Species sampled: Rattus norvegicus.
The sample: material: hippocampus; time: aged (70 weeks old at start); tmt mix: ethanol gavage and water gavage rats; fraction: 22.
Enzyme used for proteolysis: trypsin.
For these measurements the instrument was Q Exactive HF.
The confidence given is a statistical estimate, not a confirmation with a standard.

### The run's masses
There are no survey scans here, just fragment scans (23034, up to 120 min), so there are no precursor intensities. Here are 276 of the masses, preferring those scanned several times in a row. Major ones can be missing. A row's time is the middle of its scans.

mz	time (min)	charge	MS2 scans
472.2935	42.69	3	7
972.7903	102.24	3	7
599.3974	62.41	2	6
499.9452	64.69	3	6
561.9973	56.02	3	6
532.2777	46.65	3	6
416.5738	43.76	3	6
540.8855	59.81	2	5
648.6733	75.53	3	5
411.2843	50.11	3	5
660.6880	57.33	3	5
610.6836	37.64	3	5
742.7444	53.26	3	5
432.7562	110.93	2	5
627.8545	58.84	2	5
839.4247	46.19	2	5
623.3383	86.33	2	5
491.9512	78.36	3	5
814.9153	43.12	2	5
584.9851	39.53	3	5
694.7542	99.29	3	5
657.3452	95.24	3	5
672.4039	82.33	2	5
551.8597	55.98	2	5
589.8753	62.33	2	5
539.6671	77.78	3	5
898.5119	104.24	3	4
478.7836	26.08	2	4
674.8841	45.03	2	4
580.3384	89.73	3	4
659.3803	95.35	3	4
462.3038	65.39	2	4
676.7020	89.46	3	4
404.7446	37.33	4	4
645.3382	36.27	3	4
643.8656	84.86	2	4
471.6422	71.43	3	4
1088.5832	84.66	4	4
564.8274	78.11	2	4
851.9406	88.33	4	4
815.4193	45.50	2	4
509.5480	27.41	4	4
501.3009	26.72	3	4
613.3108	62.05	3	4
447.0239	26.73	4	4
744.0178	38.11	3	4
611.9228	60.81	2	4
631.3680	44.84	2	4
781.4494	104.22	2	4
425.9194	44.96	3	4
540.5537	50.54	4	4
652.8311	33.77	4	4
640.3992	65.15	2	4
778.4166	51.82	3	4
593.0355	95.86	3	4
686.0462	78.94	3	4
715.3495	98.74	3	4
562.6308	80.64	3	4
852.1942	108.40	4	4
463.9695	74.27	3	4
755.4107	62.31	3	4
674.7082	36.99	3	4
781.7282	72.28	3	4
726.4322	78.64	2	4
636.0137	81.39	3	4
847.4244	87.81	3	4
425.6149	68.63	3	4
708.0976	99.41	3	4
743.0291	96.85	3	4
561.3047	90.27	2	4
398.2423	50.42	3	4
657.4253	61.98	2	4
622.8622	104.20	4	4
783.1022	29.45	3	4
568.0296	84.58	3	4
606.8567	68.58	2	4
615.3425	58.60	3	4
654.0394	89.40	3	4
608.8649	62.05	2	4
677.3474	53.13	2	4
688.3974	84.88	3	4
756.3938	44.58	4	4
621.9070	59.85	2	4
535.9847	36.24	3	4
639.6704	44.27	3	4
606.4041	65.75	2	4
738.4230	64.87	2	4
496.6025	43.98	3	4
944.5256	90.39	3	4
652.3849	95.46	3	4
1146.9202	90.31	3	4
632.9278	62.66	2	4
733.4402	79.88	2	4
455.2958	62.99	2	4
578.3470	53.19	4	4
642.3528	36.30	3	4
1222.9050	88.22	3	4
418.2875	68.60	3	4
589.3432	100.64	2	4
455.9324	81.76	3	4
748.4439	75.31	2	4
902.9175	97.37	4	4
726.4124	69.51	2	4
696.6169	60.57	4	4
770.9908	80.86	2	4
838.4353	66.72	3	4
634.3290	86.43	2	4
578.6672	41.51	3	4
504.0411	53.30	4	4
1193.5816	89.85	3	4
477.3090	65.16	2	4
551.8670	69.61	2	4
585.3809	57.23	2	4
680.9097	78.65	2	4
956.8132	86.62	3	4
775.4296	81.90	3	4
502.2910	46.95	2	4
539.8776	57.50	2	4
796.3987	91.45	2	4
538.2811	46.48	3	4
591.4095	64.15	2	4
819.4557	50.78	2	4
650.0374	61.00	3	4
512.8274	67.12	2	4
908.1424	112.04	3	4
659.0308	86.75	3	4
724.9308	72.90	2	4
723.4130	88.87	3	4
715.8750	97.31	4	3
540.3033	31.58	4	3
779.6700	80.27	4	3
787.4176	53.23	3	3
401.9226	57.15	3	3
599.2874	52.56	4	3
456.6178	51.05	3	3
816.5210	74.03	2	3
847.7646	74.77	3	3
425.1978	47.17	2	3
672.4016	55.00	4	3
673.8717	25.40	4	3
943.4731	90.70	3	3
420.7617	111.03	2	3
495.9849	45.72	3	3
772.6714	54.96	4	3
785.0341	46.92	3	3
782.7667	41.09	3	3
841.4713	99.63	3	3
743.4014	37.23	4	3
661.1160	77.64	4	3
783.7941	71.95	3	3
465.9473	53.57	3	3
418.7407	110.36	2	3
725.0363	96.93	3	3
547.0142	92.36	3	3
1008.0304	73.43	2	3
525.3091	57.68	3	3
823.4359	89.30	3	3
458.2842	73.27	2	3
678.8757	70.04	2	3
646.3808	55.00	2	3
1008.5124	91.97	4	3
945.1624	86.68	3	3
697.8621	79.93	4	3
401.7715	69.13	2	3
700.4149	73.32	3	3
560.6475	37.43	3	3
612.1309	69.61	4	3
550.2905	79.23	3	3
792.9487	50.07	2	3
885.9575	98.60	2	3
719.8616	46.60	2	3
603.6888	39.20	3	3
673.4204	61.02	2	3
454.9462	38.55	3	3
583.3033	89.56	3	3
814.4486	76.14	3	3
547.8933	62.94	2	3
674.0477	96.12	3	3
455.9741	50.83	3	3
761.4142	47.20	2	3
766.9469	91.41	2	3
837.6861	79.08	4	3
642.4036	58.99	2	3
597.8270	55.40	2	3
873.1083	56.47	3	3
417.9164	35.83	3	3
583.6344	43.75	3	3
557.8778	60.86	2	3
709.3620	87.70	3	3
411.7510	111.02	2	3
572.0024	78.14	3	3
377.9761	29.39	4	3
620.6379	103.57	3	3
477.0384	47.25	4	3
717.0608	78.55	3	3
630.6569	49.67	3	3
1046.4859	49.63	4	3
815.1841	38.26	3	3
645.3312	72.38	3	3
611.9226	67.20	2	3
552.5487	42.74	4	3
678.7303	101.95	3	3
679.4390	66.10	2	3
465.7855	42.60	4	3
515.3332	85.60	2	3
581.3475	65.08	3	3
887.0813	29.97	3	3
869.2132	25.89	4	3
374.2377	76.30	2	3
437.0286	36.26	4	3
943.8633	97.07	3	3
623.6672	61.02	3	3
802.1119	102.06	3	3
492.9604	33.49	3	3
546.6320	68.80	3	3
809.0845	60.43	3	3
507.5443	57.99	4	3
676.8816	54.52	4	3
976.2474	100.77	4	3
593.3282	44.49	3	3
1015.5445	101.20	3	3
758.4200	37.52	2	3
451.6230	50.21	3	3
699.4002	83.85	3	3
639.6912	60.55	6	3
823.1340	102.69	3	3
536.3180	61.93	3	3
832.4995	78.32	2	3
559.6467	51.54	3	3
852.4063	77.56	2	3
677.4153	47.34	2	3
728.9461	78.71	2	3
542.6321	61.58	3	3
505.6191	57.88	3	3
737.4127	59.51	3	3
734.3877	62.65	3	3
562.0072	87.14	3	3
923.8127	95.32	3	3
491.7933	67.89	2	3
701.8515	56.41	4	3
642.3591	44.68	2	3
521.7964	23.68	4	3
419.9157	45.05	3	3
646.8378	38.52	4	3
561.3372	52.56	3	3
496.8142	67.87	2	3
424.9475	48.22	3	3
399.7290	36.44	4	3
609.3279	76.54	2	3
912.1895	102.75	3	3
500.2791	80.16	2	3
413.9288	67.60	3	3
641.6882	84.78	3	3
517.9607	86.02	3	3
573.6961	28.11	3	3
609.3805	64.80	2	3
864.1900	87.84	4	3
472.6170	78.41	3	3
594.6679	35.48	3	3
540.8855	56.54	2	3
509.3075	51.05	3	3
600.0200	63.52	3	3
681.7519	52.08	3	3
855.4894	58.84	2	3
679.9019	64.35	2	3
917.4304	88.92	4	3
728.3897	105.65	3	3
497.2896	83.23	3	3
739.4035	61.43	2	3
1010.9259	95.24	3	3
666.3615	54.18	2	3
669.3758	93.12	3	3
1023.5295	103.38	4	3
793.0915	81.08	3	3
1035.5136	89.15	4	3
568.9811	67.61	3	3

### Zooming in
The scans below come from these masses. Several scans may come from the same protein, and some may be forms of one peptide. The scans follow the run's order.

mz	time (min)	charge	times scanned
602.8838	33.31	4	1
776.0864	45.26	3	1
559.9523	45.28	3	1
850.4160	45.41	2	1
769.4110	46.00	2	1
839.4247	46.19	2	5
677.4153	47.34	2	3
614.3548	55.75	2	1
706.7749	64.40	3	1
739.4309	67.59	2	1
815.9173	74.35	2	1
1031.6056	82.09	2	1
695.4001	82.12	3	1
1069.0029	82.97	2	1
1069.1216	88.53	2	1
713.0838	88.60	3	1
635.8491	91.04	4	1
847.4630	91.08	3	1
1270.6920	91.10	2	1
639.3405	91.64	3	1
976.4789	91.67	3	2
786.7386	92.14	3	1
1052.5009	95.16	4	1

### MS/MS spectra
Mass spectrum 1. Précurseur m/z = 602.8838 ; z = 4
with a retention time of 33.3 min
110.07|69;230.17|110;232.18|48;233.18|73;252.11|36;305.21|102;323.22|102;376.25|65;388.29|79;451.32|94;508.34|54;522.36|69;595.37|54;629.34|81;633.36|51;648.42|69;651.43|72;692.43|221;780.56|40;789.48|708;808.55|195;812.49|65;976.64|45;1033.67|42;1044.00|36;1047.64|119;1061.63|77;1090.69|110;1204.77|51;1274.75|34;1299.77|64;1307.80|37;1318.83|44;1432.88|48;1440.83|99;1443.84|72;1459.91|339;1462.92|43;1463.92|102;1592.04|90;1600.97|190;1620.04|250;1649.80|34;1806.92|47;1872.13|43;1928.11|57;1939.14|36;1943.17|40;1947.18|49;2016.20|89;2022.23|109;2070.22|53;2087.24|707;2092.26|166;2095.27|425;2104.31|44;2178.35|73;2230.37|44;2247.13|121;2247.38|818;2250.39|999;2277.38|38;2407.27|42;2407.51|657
Matches:
1. [TMTpro]-AK[TMTpro]PAGGPK[TMTpro]PPSGK[TMTpro] [near certain]
Fragment annotation: cleaved tag 305.21, b1+ 376.25, y1+ 451.32, y2+ 508.34, y3+ 595.37, y4+ 692.43, a2+ 780.56, y5+ 789.48, b2+ 808.55, PAGGPK[TMTpro] internal 812.49, b4+ 976.64, b5+ 1033.67, b6+ 1090.69, precursor++ 1204.77, y7+ 1318.83, y9+ 1432.88, a8+ 1592.04, y11+ 1600.97, b8+ 1620.04

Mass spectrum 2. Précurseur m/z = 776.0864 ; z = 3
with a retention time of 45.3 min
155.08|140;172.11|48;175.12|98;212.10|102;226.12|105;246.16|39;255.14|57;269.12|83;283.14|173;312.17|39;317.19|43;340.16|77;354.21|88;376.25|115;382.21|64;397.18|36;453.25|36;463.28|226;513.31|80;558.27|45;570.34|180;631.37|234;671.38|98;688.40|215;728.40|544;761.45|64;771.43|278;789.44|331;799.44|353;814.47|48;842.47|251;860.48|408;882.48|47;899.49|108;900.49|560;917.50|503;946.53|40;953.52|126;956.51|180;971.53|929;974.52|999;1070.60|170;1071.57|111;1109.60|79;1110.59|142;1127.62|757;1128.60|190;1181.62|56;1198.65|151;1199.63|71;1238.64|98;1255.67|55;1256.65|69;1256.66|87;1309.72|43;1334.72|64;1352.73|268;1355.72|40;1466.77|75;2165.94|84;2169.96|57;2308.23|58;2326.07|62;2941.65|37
Matches:
1. [TMTpro]-ASPAGTAGGPGAGVATAGTGPVAAR [near certain]
Fragment annotation: GP internal 155.08, y1+ 175.12, GGP internal 212.10, PAG internal 226.12, y2+ 246.16, GGPG internal 269.12, AGGP internal 283.14, y3+ 317.19, b1+ 376.25, PGAGV internal 382.21, PGAGVA internal 453.25, b2+ 463.28, y5+ 513.31, y6+ 570.34, b4+ 631.37, y7+ 671.38, b5+ 688.40, y8+ 728.40, a6+ 761.45, b6-H2O+ 771.43, b6+ 789.44, y9+ 799.44, b7-H2O+ 842.47, b7+ 860.48, y10-H2O+ 882.48, b8-H2O+ 899.49, y10+ 900.49, b8+ 917.50, a9+ 946.53, y11-H2O+ 953.52, b9-H2O+ 956.51, y11+ 971.53, b9+ 974.52, y12+ 1070.60, b10+ 1071.57, y13-H2O+ 1109.60, b11-H2O+ 1110.59, y13+ 1127.62, b11+ 1128.60, b12-H2O+ 1181.62, y14+ 1198.65, b12+ 1199.63, b13-H2O+ 1238.64, y15+ 1255.67, b13+ 1256.65, y16-H2O+ 1334.72, y16+ 1352.73, b14+ 1355.72, y18+ 1466.77

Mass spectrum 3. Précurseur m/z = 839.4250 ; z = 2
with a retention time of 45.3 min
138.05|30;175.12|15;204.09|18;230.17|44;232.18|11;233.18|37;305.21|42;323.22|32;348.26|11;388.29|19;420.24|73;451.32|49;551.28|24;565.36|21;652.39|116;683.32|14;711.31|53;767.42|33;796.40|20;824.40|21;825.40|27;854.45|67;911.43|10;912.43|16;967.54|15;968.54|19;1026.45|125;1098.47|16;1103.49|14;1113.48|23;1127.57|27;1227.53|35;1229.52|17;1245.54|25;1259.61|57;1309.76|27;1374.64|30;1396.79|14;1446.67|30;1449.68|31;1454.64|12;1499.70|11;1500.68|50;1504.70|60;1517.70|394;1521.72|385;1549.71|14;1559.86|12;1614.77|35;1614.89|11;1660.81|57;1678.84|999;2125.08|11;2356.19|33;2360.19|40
Matches:
1. [TMTpro]-DMC[Carbamidomethyl]LSDSNK[TMTpro] [near certain]
Fragment annotation: cleaved tag 305.21, b1+ 420.24, y1+ 451.32, b2+ 551.28, y2+ 565.36, y3+ 652.39, a3+ 683.32, b3+ 711.31, y4+ 767.42, a4+ 796.40, b4+ 824.40, y5+ 854.45, b5+ 911.43, y6+ 967.54, b6+ 1026.45, b7+ 1113.48, y7+ 1127.57, b8+ 1227.53

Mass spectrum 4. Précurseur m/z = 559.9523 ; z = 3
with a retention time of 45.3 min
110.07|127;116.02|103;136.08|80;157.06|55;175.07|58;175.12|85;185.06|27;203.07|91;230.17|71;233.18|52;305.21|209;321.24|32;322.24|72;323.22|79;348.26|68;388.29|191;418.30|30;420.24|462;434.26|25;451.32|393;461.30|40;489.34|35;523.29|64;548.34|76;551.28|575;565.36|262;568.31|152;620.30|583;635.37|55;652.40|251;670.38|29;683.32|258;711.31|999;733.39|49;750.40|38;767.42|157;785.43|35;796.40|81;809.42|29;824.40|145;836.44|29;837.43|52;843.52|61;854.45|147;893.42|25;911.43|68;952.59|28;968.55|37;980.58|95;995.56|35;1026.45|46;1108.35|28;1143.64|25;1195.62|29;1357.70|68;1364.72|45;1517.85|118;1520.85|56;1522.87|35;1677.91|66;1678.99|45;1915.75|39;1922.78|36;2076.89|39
The same neutral mass as scan 3, in a different charge state and at about the same time. The peaks in common include scan 3's b4+, b5+, b6+, y1+, y2+, y3+, y4+ and y5+.
Matches:
1. [TMTpro]-DMC[Carbamidomethyl]LSDSNK[TMTpro] [near certain]
Fragment annotation: SD-CO internal 175.07, SD-H2O internal 185.06, SD internal 203.07, cleaved tag 305.21, b1+ 420.24, y1+ 451.32, a2+ 523.29, y2-NH3+ 548.34, b2+ 551.28, y2+ 565.36, y3-NH3+ 635.37, y3+ 652.40, a3+ 683.32, b3+ 711.31, y4-NH3+ 750.40, y4+ 767.42, a4+ 796.40, b4+ 824.40, y5-H2O+ 836.44, y5-NH3+ 837.43, y5+ 854.45, b5-H2O+ 893.42, b5+ 911.43, b6+ 1026.45

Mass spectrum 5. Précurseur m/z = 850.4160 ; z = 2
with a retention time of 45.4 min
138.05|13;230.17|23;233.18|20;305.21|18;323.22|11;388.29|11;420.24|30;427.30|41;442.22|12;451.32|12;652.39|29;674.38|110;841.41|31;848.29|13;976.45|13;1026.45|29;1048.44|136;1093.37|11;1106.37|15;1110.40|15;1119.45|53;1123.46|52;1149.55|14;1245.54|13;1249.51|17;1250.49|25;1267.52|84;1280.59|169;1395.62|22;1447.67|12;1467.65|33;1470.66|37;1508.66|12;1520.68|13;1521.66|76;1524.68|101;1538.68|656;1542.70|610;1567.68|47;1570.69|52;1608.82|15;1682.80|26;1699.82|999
Matches:
1. [TMTpro]-DMC[Carbamidomethyl]LSDSNK[TMTpro], carrying a sodium ion in place of a proton (+21.982 Da) at an undetermined site [toss-up]
Fragment annotation: cleaved tag 305.21, b1+ 420.24, y1+ 451.32, y3+ 652.39, precursor-H2O++ 841.41, b6+ 1048.44, y7+ 1149.55, b8+ 1249.51, y8+ 1280.59, precursor+ 1699.82

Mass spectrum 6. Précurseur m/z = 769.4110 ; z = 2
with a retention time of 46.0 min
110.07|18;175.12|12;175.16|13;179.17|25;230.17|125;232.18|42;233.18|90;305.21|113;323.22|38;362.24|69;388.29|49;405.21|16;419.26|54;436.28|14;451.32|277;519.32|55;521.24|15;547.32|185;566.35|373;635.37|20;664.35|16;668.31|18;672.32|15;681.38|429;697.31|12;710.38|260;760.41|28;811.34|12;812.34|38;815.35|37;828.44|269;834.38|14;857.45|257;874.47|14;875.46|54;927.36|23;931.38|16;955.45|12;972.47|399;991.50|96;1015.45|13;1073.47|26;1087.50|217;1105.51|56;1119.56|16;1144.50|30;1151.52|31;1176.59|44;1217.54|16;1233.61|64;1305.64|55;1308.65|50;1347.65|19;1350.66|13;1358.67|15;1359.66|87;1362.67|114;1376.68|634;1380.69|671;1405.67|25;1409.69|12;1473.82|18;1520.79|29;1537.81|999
Matches:
1. [TMTpro]-GGQYFN[Deamidated]DK[TMTpro] [near certain]
Fragment annotation: cleaved tag 305.21, b1+ 362.24, b2+ 419.26, y1+ 451.32, a3+ 519.32, b3+ 547.32, y2+ 566.35, y3-NH3+ 664.35, y3+ 681.38, b4+ 710.38, precursor-H2O++ 760.41, y4+ 828.44, b5+ 857.45, b6-NH3+ 955.45, b6+ 972.47, y5+ 991.50, b7+ 1087.50, y6+ 1119.56, y7+ 1176.59, precursor+ 1537.81

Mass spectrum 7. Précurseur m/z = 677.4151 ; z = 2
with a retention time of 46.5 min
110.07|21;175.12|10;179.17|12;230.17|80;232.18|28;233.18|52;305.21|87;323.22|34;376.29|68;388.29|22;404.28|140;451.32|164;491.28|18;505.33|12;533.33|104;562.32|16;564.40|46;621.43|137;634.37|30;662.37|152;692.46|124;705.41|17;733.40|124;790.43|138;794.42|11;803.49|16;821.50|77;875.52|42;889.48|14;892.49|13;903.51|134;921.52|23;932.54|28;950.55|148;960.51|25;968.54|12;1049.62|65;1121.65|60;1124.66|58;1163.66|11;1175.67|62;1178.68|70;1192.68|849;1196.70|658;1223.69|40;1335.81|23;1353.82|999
Matches:
1. [TMTpro]-VEEAGLK[TMTpro] [near certain]
Fragment annotation: cleaved tag 305.21, a1+ 376.29, b1+ 404.28, y1+ 451.32, a2+ 505.33, b2+ 533.33, y2+ 564.40, y3+ 621.43, a3+ 634.37, b3+ 662.37, y4+ 692.46, a4+ 705.41, b4+ 733.40, b5+ 790.43, y5-H2O+ 803.49, y5+ 821.50, a6+ 875.52, b6+ 903.51, y6-H2O+ 932.54, y6+ 950.55, precursor+ 1353.82

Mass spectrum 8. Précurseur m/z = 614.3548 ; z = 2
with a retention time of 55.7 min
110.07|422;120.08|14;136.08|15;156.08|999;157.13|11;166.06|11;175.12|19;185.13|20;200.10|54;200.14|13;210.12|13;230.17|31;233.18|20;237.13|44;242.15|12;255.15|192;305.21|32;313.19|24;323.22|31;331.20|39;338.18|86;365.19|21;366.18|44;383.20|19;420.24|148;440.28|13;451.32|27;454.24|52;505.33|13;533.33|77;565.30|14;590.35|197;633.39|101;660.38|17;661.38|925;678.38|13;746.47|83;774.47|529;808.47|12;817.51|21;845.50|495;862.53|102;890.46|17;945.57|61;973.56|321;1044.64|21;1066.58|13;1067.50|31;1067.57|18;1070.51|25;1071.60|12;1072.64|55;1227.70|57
Matches:
1. [TMTpro]-DIGAIAQVH [near certain]
Fragment annotation: Imm-H 110.07, y1+ 156.08, AI-CO internal 157.13, AI internal 185.13, AQ internal 200.10, y2-H2O+ 237.13, IGA internal 242.15, y2+ 255.15, cleaved tag 305.21, IAQ internal 313.19, y3-H2O+ 365.19, y3-NH3+ 366.18, y3+ 383.20, b1+ 420.24, y4+ 454.24, a2+ 505.33, b2+ 533.33, b3+ 590.35, a4+ 633.39, b4+ 661.38, a5+ 746.47, b5+ 774.47, y8+ 808.47, a6+ 817.51, b6+ 845.50, a7+ 945.57, b7+ 973.56, a8+ 1044.64, b8+ 1072.64, precursor+ 1227.70

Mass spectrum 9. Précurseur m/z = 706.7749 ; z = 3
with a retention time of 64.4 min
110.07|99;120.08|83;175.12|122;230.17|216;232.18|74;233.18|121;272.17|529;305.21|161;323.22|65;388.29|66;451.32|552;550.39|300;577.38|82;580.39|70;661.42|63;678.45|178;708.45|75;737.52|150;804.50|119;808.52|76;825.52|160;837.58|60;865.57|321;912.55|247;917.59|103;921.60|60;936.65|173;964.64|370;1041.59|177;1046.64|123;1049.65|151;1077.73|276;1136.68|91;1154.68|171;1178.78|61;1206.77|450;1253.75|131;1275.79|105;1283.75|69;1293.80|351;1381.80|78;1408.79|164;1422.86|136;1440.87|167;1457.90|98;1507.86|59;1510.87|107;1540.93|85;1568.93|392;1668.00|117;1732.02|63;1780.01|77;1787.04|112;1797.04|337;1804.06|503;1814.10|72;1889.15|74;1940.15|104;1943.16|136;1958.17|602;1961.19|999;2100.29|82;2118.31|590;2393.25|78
Matches:
1. [TMTpro]-K[TMTpro]QVLESFQVK[TMTpro] [near certain]
Fragment annotation: Imm-F 120.08, cleaved tag 305.21, y1+ 451.32, y2+ 550.39, y3-NH3+ 661.42, y3+ 678.45, b1+ 737.52, y4+ 825.52, a2+ 837.58, b2+ 865.57, y5+ 912.55, a3+ 936.65, b3+ 964.64, y6+ 1041.59, b4+ 1077.73, y7+ 1154.68, a5+ 1178.78, b5+ 1206.77, y8+ 1253.75, b6-H2O+ 1275.79, b6+ 1293.80, y9+ 1381.80, b7-H2O+ 1422.86, b7+ 1440.87, a8+ 1540.93, b8+ 1568.93, b9+ 1668.00, precursor+ 2118.31

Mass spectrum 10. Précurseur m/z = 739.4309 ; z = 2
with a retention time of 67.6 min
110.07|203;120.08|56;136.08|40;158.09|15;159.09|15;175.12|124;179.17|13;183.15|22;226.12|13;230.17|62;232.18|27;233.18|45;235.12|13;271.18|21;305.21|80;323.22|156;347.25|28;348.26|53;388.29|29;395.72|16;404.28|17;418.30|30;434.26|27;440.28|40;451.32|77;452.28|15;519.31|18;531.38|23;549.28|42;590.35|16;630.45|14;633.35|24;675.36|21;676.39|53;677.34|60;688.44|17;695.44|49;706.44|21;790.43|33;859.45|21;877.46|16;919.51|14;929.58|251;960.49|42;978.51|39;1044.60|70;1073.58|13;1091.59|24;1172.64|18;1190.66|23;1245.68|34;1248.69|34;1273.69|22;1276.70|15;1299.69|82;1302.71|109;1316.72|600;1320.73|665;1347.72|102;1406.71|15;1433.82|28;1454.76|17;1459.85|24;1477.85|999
Matches:
1. [TMTpro]-EDGAISTIVLR [near certain]
Fragment annotation: y1-NH3+ 158.09, y1+ 175.12, y2-NH3+ 271.18, cleaved tag 305.21, b1+ 434.26, b2+ 549.28, b4+ 677.34, y6+ 688.44, b5+ 790.43, b6-H2O+ 859.45, b6+ 877.46, y9+ 929.58, b7-H2O+ 960.49, b7+ 978.51, y10+ 1044.60, b8-H2O+ 1073.58, b8+ 1091.59, b9-H2O+ 1172.64, b9+ 1190.66, precursor+ 1477.85

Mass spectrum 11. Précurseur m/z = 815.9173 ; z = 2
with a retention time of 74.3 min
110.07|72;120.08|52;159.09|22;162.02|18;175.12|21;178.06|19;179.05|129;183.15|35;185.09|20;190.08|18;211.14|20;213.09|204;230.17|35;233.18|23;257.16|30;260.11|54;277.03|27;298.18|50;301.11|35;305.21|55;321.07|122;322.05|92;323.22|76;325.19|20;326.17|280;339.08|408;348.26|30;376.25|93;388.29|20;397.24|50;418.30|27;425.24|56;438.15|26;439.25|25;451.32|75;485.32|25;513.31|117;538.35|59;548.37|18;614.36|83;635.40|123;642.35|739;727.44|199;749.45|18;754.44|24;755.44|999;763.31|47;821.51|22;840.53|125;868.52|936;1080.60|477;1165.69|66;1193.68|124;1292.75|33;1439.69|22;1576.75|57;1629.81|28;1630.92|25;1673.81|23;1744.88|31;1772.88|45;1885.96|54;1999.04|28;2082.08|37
Matches:
1. [TMTpro]-AHEILPDLVC[Carbamidomethyl]C[Carbamidomethyl] [near certain]
Fragment annotation: Imm-H 110.07, y1+ 179.05, LP-CO internal 183.15, PD-CO internal 185.09, LP internal 211.14, PD internal 213.09, VC[Carbamidomethyl] internal 260.11, cleaved tag 305.21, y2-H2O+ 321.07, LPD internal 326.17, y2+ 339.08, a1+ 348.26, b1+ 376.25, PDLV internal 425.24, y3+ 438.15, ILPD internal 439.25, a2+ 485.32, b2+ 513.31, a3+ 614.36, b3+ 642.35, a4+ 727.44, b4+ 755.44, y6+ 763.31, a5+ 840.53, b5+ 868.52, b7+ 1080.60, a8+ 1165.69, b8+ 1193.68, b9+ 1292.75

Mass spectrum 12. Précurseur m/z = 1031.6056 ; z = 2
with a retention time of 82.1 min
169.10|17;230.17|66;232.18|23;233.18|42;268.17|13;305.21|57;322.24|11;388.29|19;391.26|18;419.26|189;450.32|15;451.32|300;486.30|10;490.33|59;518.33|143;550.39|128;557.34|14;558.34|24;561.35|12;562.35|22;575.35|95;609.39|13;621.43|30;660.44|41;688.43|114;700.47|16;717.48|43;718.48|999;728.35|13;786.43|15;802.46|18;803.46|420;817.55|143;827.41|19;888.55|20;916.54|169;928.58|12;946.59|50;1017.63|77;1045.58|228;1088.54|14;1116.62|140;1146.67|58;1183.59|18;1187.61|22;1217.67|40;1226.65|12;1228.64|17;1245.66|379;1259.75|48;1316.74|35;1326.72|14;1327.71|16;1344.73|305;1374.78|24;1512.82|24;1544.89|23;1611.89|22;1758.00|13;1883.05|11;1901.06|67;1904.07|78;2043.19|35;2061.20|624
Matches:
1. [TMTpro]-NVGLDIEAEVPAVK[TMTpro] [near certain]
Fragment annotation: PA internal 169.10, VPA internal 268.17, cleaved tag 305.21, a1+ 391.26, b1+ 419.26, y1+ 451.32, a2+ 490.33, b2+ 518.33, y2+ 550.39, b3-H2O+ 557.34, b3+ 575.35, y3+ 621.43, a4+ 660.44, b4+ 688.43, y4-H2O+ 700.47, y4+ 718.48, b5-NH3+ 786.43, b5+ 803.46, y5+ 817.55, a6+ 888.55, b6+ 916.54, y6-H2O+ 928.58, y6+ 946.59, y7+ 1017.63, b7+ 1045.58, b8+ 1116.62, y8+ 1146.67, a9+ 1217.67, b9-NH3+ 1228.64, b9+ 1245.66, y9+ 1259.75, a10+ 1316.74, b10-H2O+ 1326.72, b10-NH3+ 1327.71, b10+ 1344.73, y10+ 1374.78, b12+ 1512.82, y12+ 1544.89, b13+ 1611.89

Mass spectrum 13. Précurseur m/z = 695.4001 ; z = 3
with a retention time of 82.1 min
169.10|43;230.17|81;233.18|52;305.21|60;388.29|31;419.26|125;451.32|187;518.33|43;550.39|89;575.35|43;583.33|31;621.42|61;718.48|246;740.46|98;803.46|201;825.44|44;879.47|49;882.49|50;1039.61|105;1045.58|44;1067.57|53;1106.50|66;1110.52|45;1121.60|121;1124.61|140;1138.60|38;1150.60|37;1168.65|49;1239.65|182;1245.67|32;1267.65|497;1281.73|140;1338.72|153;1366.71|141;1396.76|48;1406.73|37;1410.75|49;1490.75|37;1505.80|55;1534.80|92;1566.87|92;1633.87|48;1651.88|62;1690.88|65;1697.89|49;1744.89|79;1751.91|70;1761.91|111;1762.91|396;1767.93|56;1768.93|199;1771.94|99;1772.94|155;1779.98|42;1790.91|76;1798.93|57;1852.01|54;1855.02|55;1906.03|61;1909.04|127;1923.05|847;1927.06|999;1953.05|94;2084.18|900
Relative to scan 12, the neutral mass is about 21.98 Da heavier. Shared peaks include scan 12's b2+, b3+, b5+, b7+, y1+, y2+, y3+ and y4+. Moved by the same mass: scan 12's b9+ to 1267.65, b10+ to 1366.71, b12+ to 1534.80, b13+ to 1633.87, y7+ to 1039.61.
Matches:
1. [TMTpro]-NVGLDIEAEVPAVK[TMTpro] plus a sodium ion in place of a proton (+21.982 Da), site not determined [very likely]
Fragment annotation: cleaved tag 305.21, b1+ 419.26, y1+ 451.32, b2+ 518.33, y2+ 550.39, b3+ 575.35, y3+ 621.42, y4+ 718.48, b5+ 803.46, y7+ 1039.61, b7+ 1045.58, y8+ 1168.65, a9+ 1239.65, b9+ 1267.65, y9+ 1281.73, a10+ 1338.72, b10+ 1366.71, y10+ 1396.76, b12+ 1534.80, y12+ 1566.87, b13+ 1633.87, precursor+ 2084.18

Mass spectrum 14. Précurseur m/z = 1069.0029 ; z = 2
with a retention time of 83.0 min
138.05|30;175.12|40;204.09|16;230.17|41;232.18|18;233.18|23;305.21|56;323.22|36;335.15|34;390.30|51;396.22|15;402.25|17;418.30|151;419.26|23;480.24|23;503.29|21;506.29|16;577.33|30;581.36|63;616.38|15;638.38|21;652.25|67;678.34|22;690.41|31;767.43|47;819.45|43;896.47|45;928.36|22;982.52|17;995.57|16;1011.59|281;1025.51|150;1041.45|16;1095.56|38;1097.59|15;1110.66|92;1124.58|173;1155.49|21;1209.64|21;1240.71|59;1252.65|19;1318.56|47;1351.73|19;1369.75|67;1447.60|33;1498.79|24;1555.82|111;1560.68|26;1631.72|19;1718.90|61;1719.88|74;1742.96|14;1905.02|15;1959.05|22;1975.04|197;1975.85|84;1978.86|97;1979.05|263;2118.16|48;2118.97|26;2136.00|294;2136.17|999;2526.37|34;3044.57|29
Matches:
1. [TMTpro]-NSALEYNIFEGMEC[Carbamidomethyl]R [very likely]
Fragment annotation: y1+ 175.12, cleaved tag 305.21, y2+ 335.15, b1+ 419.26, b2+ 506.29, b3+ 577.33, y5+ 652.25, b4+ 690.41, b5+ 819.45, y7+ 928.36, b6+ 982.52, y8+ 1041.45, y9+ 1155.49, b8+ 1209.64, y10+ 1318.56, y11+ 1447.60, y12+ 1560.68, y13+ 1631.72

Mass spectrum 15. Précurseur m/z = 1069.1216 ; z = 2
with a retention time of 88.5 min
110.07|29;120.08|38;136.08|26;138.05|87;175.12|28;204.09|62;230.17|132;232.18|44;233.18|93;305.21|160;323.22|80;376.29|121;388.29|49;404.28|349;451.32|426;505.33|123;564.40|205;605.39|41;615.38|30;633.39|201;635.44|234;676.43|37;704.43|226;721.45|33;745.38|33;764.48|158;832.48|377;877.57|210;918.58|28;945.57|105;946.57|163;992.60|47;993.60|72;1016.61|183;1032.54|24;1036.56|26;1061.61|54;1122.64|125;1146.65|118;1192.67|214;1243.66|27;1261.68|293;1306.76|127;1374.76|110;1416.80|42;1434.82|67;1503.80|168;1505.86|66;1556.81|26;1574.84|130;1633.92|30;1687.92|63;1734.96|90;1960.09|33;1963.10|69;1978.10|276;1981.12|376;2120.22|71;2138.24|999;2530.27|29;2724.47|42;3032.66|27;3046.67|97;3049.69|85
Matches:
1. [TMTpro]-VTQAQLAEDIEALK[TMTpro] [near certain]
Fragment annotation: cleaved tag 305.21, a1+ 376.29, b1+ 404.28, y1+ 451.32, b2+ 505.33, y2+ 564.40, a3+ 605.39, b3-H2O+ 615.38, b3+ 633.39, y3+ 635.44, a4+ 676.43, b4+ 704.43, y4+ 764.48, b5+ 832.48, y5+ 877.57, b6+ 945.57, y6+ 992.60, b7+ 1016.61, y8+ 1192.67, b9-NH3+ 1243.66, y10-NH3+ 1416.80, b12-NH3+ 1556.81

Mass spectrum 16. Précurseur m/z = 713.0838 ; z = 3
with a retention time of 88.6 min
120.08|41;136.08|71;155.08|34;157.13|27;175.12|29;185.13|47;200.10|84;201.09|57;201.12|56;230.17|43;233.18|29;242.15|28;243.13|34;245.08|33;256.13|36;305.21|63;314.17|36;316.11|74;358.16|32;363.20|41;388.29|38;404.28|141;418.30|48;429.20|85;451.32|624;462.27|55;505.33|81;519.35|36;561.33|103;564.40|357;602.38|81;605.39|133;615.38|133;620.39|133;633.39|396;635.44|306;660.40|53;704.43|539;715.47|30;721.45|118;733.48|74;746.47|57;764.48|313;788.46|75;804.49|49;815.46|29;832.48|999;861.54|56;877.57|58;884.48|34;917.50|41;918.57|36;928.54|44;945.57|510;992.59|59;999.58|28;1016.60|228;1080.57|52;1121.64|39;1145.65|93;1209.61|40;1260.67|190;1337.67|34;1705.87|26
Same neutral mass as scan 15, at another charge and at about the same time. Recurring here: that scan's b6+, b7+, y1+, y2+, y3+, y4+, y5+ and y6+.
Matches:
1. [TMTpro]-VTQAQLAEDIEALK[TMTpro] [near certain]
Fragment annotation: LA-CO internal 157.13, LA internal 185.13, QA internal 200.10, AE internal 201.09, QL internal 242.15, IE internal 243.13, ED internal 245.08, cleaved tag 305.21, LAE internal 314.17, AED internal 316.11, EDI internal 358.16, b1+ 404.28, LAED internal 429.20, y1+ 451.32, b2+ 505.33, y2+ 564.40, a3+ 605.39, b3-H2O+ 615.38, b3+ 633.39, y3+ 635.44, b4+ 704.43, y4-H2O+ 746.47, y4+ 764.48, a5+ 804.49, b5-NH3+ 815.46, b5+ 832.48, y5+ 877.57, b6-NH3+ 928.54, b6+ 945.57, y6+ 992.59, b7-NH3+ 999.58, b7+ 1016.60, y7+ 1121.64, b8+ 1145.65, b9+ 1260.67

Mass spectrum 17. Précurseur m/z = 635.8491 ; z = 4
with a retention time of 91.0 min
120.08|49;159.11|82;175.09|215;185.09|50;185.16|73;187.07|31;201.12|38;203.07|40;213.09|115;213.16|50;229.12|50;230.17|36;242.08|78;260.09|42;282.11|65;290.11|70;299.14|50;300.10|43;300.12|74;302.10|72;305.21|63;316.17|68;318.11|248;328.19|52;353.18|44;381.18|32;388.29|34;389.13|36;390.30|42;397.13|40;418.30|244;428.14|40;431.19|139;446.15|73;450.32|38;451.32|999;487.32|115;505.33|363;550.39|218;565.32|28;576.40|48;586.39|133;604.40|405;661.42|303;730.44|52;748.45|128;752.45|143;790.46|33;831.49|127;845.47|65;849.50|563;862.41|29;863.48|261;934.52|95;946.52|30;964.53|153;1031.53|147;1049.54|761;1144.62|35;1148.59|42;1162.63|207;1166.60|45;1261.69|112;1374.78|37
Matches:
1. [TMTpro]-ISVGSDADLVIW[Oxidation]DPDSVK[TMTpro] [very likely]
Fragment annotation: DP-CO internal 185.09, LV-CO internal 185.16, DA internal 187.07, DL-CO internal 201.12, SD internal 203.07, DP internal 213.09, LV internal 213.16, DL internal 229.12, GSD-H2O internal 242.08, GSD internal 260.09, PDS-H2O internal 282.11, W[Oxidation]D-CO internal 290.11, PDS internal 300.12, DAD internal 302.10, cleaved tag 305.21, IW[Oxidation] internal 316.17, W[Oxidation]D internal 318.11, DLV internal 328.19, SDAD internal 389.13, a1+ 390.30, b1+ 418.30, IW[Oxidation]D internal 431.19, y1+ 451.32, b2-H2O+ 487.32, b2+ 505.33, y2+ 550.39, a3+ 576.40, b3-H2O+ 586.39, b3+ 604.40, b4+ 661.42, b5-H2O+ 730.44, b5+ 748.45, y4+ 752.45, y5-H2O+ 831.49, b6-H2O+ 845.47, y5+ 849.50, b6+ 863.48, b7+ 934.52, y6-H2O+ 946.52, y6+ 964.53, b8-H2O+ 1031.53, b8+ 1049.54, b9-H2O+ 1144.62, y7-H2O+ 1148.59, b9+ 1162.63, y7+ 1166.60, b10+ 1261.69, b11+ 1374.78

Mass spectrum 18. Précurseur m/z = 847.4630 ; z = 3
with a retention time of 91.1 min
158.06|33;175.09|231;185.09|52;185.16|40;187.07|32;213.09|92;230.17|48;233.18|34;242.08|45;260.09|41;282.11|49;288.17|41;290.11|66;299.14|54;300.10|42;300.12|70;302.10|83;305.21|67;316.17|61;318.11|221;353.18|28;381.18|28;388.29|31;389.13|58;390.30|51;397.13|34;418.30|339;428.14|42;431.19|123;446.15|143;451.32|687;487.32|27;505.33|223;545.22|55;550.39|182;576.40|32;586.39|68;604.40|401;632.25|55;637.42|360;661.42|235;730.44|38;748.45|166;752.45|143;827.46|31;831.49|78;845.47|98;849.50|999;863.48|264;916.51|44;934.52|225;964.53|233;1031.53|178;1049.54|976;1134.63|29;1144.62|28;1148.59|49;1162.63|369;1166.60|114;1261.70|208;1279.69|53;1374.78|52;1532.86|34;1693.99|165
The same neutral mass as scan 17, at another charge and at about the same time. Shared peaks include that scan's b10+, b11+, y1+, y2+, y4+, y5+, y6+ and y7+.
Matches:
1. [TMTpro]-ISVGSDADLVIW[Oxidation]DPDSVK[TMTpro] [very likely]
Fragment annotation: DP-CO internal 185.09, DA internal 187.07, DP internal 213.09, GSD-H2O internal 242.08, GSD internal 260.09, PDS-H2O internal 282.11, IW[Oxidation]-CO internal 288.17, W[Oxidation]D-CO internal 290.11, PDS internal 300.12, DAD internal 302.10, cleaved tag 305.21, IW[Oxidation] internal 316.17, W[Oxidation]D internal 318.11, SDAD internal 389.13, a1+ 390.30, b1+ 418.30, IW[Oxidation]D internal 431.19, y1+ 451.32, b2-H2O+ 487.32, b2+ 505.33, y2+ 550.39, a3+ 576.40, b3-H2O+ 586.39, b3+ 604.40, y3+ 637.42, b4+ 661.42, b5-H2O+ 730.44, b5+ 748.45, y4+ 752.45, y5-H2O+ 831.49, b6-H2O+ 845.47, y5+ 849.50, b6+ 863.48, b7-H2O+ 916.51, b7+ 934.52, y6+ 964.53, b8-H2O+ 1031.53, b8+ 1049.54, a9+ 1134.63, b9-H2O+ 1144.62, y7-H2O+ 1148.59, b9+ 1162.63, y7+ 1166.60, b10+ 1261.70, y8+ 1279.69, b11+ 1374.78

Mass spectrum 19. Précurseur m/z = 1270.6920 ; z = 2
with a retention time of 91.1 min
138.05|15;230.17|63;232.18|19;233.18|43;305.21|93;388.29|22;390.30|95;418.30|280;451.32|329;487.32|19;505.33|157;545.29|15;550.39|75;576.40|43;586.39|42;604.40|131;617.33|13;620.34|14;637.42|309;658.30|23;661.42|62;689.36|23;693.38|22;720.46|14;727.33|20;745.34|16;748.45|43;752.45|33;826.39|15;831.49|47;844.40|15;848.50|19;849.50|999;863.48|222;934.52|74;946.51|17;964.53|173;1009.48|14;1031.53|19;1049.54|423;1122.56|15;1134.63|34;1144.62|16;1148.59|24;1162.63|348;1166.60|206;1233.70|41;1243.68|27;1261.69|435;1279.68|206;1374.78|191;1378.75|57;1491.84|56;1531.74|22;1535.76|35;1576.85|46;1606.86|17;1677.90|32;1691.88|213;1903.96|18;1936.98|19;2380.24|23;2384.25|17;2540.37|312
Same neutral mass as scan 17, in a different charge state and at about the same time. Shared peaks include that scan's b10+, b11+, y1+, y2+, y4+, y5+, y6+ and y7+.
Matches:
1. [TMTpro]-ISVGSDADLVIW[Oxidation]DPDSVK[TMTpro] [very likely]
Fragment annotation: cleaved tag 305.21, a1+ 390.30, b1+ 418.30, y1+ 451.32, b2-H2O+ 487.32, b2+ 505.33, y2+ 550.39, a3+ 576.40, b3-H2O+ 586.39, b3+ 604.40, y3+ 637.42, b4+ 661.42, a5+ 720.46, b5+ 748.45, y4+ 752.45, y5-H2O+ 831.49, y5+ 849.50, b6+ 863.48, b7+ 934.52, y6-H2O+ 946.51, y6+ 964.53, b8-H2O+ 1031.53, b8+ 1049.54, a9+ 1134.63, b9-H2O+ 1144.62, y7-H2O+ 1148.59, b9+ 1162.63, y7+ 1166.60, a10+ 1233.70, b10-H2O+ 1243.68, b10+ 1261.69, y8+ 1279.68, b11+ 1374.78, y9+ 1378.75, y10+ 1491.84, b12+ 1576.85, y11+ 1606.86, y12+ 1677.90, b13+ 1691.88, b15+ 1903.96, y15+ 1936.98, precursor+ 2540.37

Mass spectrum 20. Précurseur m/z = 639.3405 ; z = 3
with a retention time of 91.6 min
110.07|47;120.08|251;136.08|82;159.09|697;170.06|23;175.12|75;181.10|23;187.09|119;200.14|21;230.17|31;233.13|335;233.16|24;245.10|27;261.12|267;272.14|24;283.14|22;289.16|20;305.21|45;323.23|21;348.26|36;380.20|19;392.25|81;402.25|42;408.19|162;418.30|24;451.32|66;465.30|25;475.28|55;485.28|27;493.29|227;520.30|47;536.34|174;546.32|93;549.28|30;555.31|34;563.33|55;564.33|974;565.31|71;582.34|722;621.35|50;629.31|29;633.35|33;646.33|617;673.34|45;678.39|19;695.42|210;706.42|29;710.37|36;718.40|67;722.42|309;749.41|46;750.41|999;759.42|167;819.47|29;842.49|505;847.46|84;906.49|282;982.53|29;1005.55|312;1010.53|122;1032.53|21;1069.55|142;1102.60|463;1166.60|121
Matches:
1. [TMTpro]-STAWPYFLPM[Oxidation]LNR [near certain]
Fragment annotation: Imm-F 120.08, Imm-Y 136.08, Imm-W 159.09, y1+ 175.12, PY-CO internal 233.13, PM[Oxidation] internal 245.10, PY internal 261.12, y2-NH3+ 272.14, y2+ 289.16, cleaved tag 305.21, b1+ 392.25, y3+ 402.25, PYF internal 408.19, a2+ 465.30, b2-H2O+ 475.28, y4-CH4SO+ 485.28, b2+ 493.29, a3+ 536.34, b3-H2O+ 546.32, y4+ 549.28, b3+ 564.33, y5-CH4SO+ 582.34, y5-NH3+ 629.31, y5+ 646.33, y6-CH4SO+ 695.42, a4+ 722.42, b4+ 750.41, y6+ 759.42, a5+ 819.47, y7-CH4SO+ 842.49, b5+ 847.46, y7+ 906.49, a6+ 982.53, y8-CH4SO+ 1005.55, b6+ 1010.53, y8+ 1069.55, y9-CH4SO+ 1102.60, y9+ 1166.60

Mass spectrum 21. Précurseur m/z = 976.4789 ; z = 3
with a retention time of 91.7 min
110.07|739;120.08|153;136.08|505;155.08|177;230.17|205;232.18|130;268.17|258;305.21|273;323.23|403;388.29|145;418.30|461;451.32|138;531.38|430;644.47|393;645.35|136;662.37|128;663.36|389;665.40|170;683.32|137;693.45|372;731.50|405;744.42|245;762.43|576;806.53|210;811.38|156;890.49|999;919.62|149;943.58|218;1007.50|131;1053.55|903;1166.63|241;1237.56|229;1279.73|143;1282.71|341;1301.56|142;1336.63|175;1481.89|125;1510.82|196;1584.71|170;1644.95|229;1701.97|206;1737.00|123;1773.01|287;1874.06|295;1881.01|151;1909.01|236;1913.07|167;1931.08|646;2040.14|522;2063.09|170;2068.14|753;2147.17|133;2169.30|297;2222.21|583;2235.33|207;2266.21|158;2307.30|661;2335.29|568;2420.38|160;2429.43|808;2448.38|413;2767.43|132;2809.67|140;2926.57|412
Matches:
1. [TMTpro]-EQTVQYILTM[Oxidation]VDDM[Oxidation]LQENHQR [very likely]
Fragment annotation: Imm-H 110.07, Imm-Y 136.08, cleaved tag 305.21, b3-H2O+ 645.35, b3+ 663.36, y5+ 683.32, b4-H2O+ 744.42, b4+ 762.43, y6+ 811.38, b5+ 890.49, y8-CH4SO+ 1007.50, b6+ 1053.55, b7+ 1166.63, y10-CH4SO+ 1237.56, b8+ 1279.73, y10+ 1301.56, y11-CH4SO+ 1336.63, y13-CH4SO+ 1584.71

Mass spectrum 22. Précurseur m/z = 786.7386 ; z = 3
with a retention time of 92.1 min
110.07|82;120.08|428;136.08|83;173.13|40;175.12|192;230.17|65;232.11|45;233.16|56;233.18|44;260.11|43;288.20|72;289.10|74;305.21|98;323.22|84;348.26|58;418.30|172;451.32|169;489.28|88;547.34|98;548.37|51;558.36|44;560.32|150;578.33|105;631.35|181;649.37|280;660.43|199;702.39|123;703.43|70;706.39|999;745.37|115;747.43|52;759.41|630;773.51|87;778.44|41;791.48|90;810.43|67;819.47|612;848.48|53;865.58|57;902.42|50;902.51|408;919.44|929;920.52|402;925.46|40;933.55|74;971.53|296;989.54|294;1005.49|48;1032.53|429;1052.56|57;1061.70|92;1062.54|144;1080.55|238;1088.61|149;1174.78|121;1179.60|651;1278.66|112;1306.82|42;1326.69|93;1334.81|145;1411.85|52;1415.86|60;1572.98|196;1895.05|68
Matches:
1. [TMTpro]-LC[Carbamidomethyl]AGLTC[Carbamidomethyl]VFLC[Carbamidomethyl]GAAANSIR [near certain]
Fragment annotation: Imm-F 120.08, y1+ 175.12, C[Carbamidomethyl]V-CO internal 232.11, C[Carbamidomethyl]V internal 260.11, y2+ 288.20, C[Carbamidomethyl]AG internal 289.10, cleaved tag 305.21, b1+ 418.30, y4+ 489.28, y5+ 560.32, b2+ 578.33, y6+ 631.35, b3+ 649.37, y7+ 702.39, b4+ 706.39, y8+ 759.41, a5+ 791.48, b5+ 819.47, y9-NH3+ 902.42, b6-H2O+ 902.51, y9+ 919.44, b6+ 920.52, y10+ 1032.53, a7+ 1052.56, b7-H2O+ 1062.54, b7+ 1080.55, y12+ 1278.66, b9+ 1326.69

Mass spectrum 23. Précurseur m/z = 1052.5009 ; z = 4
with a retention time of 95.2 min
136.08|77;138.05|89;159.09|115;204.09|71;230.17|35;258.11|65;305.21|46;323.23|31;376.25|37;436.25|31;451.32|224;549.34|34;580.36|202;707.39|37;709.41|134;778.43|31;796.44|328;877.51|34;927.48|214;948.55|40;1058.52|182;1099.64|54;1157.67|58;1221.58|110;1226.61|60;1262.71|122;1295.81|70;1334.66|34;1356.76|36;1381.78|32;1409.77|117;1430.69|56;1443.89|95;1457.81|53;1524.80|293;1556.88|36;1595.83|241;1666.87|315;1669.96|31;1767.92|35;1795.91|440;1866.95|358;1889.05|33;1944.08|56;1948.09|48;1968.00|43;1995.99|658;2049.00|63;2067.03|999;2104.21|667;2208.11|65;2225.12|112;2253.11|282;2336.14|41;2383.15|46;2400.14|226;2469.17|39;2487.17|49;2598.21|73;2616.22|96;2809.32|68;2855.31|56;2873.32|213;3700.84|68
Matches: unknown

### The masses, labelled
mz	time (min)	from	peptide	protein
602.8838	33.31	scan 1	[TMTpro]-AK[TMTpro]PAGGPK[TMTpro]PPSGK[TMTpro]	Cct8
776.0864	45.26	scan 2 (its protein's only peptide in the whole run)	[TMTpro]-ASPAGTAGGPGAGVATAGTGPVAAR	Taf10 (rests on one peptide)
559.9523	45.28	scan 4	[TMTpro]-DMC[Carbamidomethyl]LSDSNK[TMTpro]	Sv2a
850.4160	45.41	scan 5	[TMTpro]-DMC[Carbamidomethyl]LSDSNK[TMTpro] with a sodium ion in place of a proton (+21.982 Da); the site is not settled (only a guess)	Sv2a, if the peptide is right
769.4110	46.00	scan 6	[TMTpro]-GGQYFN[Deamidated]DK[TMTpro]	Sv2a
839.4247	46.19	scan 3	[TMTpro]-DMC[Carbamidomethyl]LSDSNK[TMTpro]	Sv2a
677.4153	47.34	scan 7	[TMTpro]-VEEAGLK[TMTpro]	Rnf123
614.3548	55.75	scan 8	[TMTpro]-DIGAIAQVH	Dpysl2
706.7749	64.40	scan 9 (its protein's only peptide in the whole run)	[TMTpro]-K[TMTpro]QVLESFQVK[TMTpro]	Cd9 (rests on one peptide)
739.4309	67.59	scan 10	[TMTpro]-EDGAISTIVLR	Cct8
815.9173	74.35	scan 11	[TMTpro]-AHEILPDLVC[Carbamidomethyl]C[Carbamidomethyl]	Cct8
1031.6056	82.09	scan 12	[TMTpro]-NVGLDIEAEVPAVK[TMTpro]	Cct8
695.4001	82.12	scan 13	[TMTpro]-NVGLDIEAEVPAVK[TMTpro] and a sodium ion in place of a proton (+21.982 Da), position not fixed by the fragments	Cct8
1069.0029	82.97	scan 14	[TMTpro]-NSALEYNIFEGMEC[Carbamidomethyl]R	Dpysl2
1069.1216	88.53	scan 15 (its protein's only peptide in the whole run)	[TMTpro]-VTQAQLAEDIEALK[TMTpro]	Tmcc3 (rests on one peptide)
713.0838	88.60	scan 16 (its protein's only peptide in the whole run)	[TMTpro]-VTQAQLAEDIEALK[TMTpro]	Tmcc3 (rests on one peptide)
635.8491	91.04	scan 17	[TMTpro]-ISVGSDADLVIW[Oxidation]DPDSVK[TMTpro]	Dpysl2
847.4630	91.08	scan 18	[TMTpro]-ISVGSDADLVIW[Oxidation]DPDSVK[TMTpro]	Dpysl2
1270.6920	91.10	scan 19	[TMTpro]-ISVGSDADLVIW[Oxidation]DPDSVK[TMTpro]	Dpysl2
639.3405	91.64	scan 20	[TMTpro]-STAWPYFLPM[Oxidation]LNR	Atp6v1h
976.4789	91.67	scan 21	[TMTpro]-EQTVQYILTM[Oxidation]VDDM[Oxidation]LQENHQR	Atp6v1h
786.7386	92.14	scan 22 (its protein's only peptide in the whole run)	[TMTpro]-LC[Carbamidomethyl]AGLTC[Carbamidomethyl]VFLC[Carbamidomethyl]GAAANSIR	Abcb10 (rests on one peptide)
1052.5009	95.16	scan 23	unassigned	-

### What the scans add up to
- Scans 1, 10, 11, 12 and 13: 4 peptides of T-complex protein 1 subunit theta (Cct8, D4ACB8). These scans cover residues 139-149, 368-378, 477-490 and 527-539 of its 548 residues.
- Scans 3, 4 and 6: 2 peptides of Synaptic vesicle glycoprotein 2A (Sv2a, Q02563). These scans cover residues 196-204 and 508-515 of its 742 residues. Scan 5 may belong here too.
- Scans 8, 14, 17, 18 and 19: 3 peptides of Dihydropyrimidinase-related protein 2 (Dpysl2, P47942). These scans cover residues 190-198, 401-418 and 426-440 of its 572 residues.
- Scans 20 and 21: 2 peptides of V-type proton ATPase subunit H (Atp6v1h, A0A8I5ZWI2). These scans cover residues 87-107 and 120-132 of its 491 residues.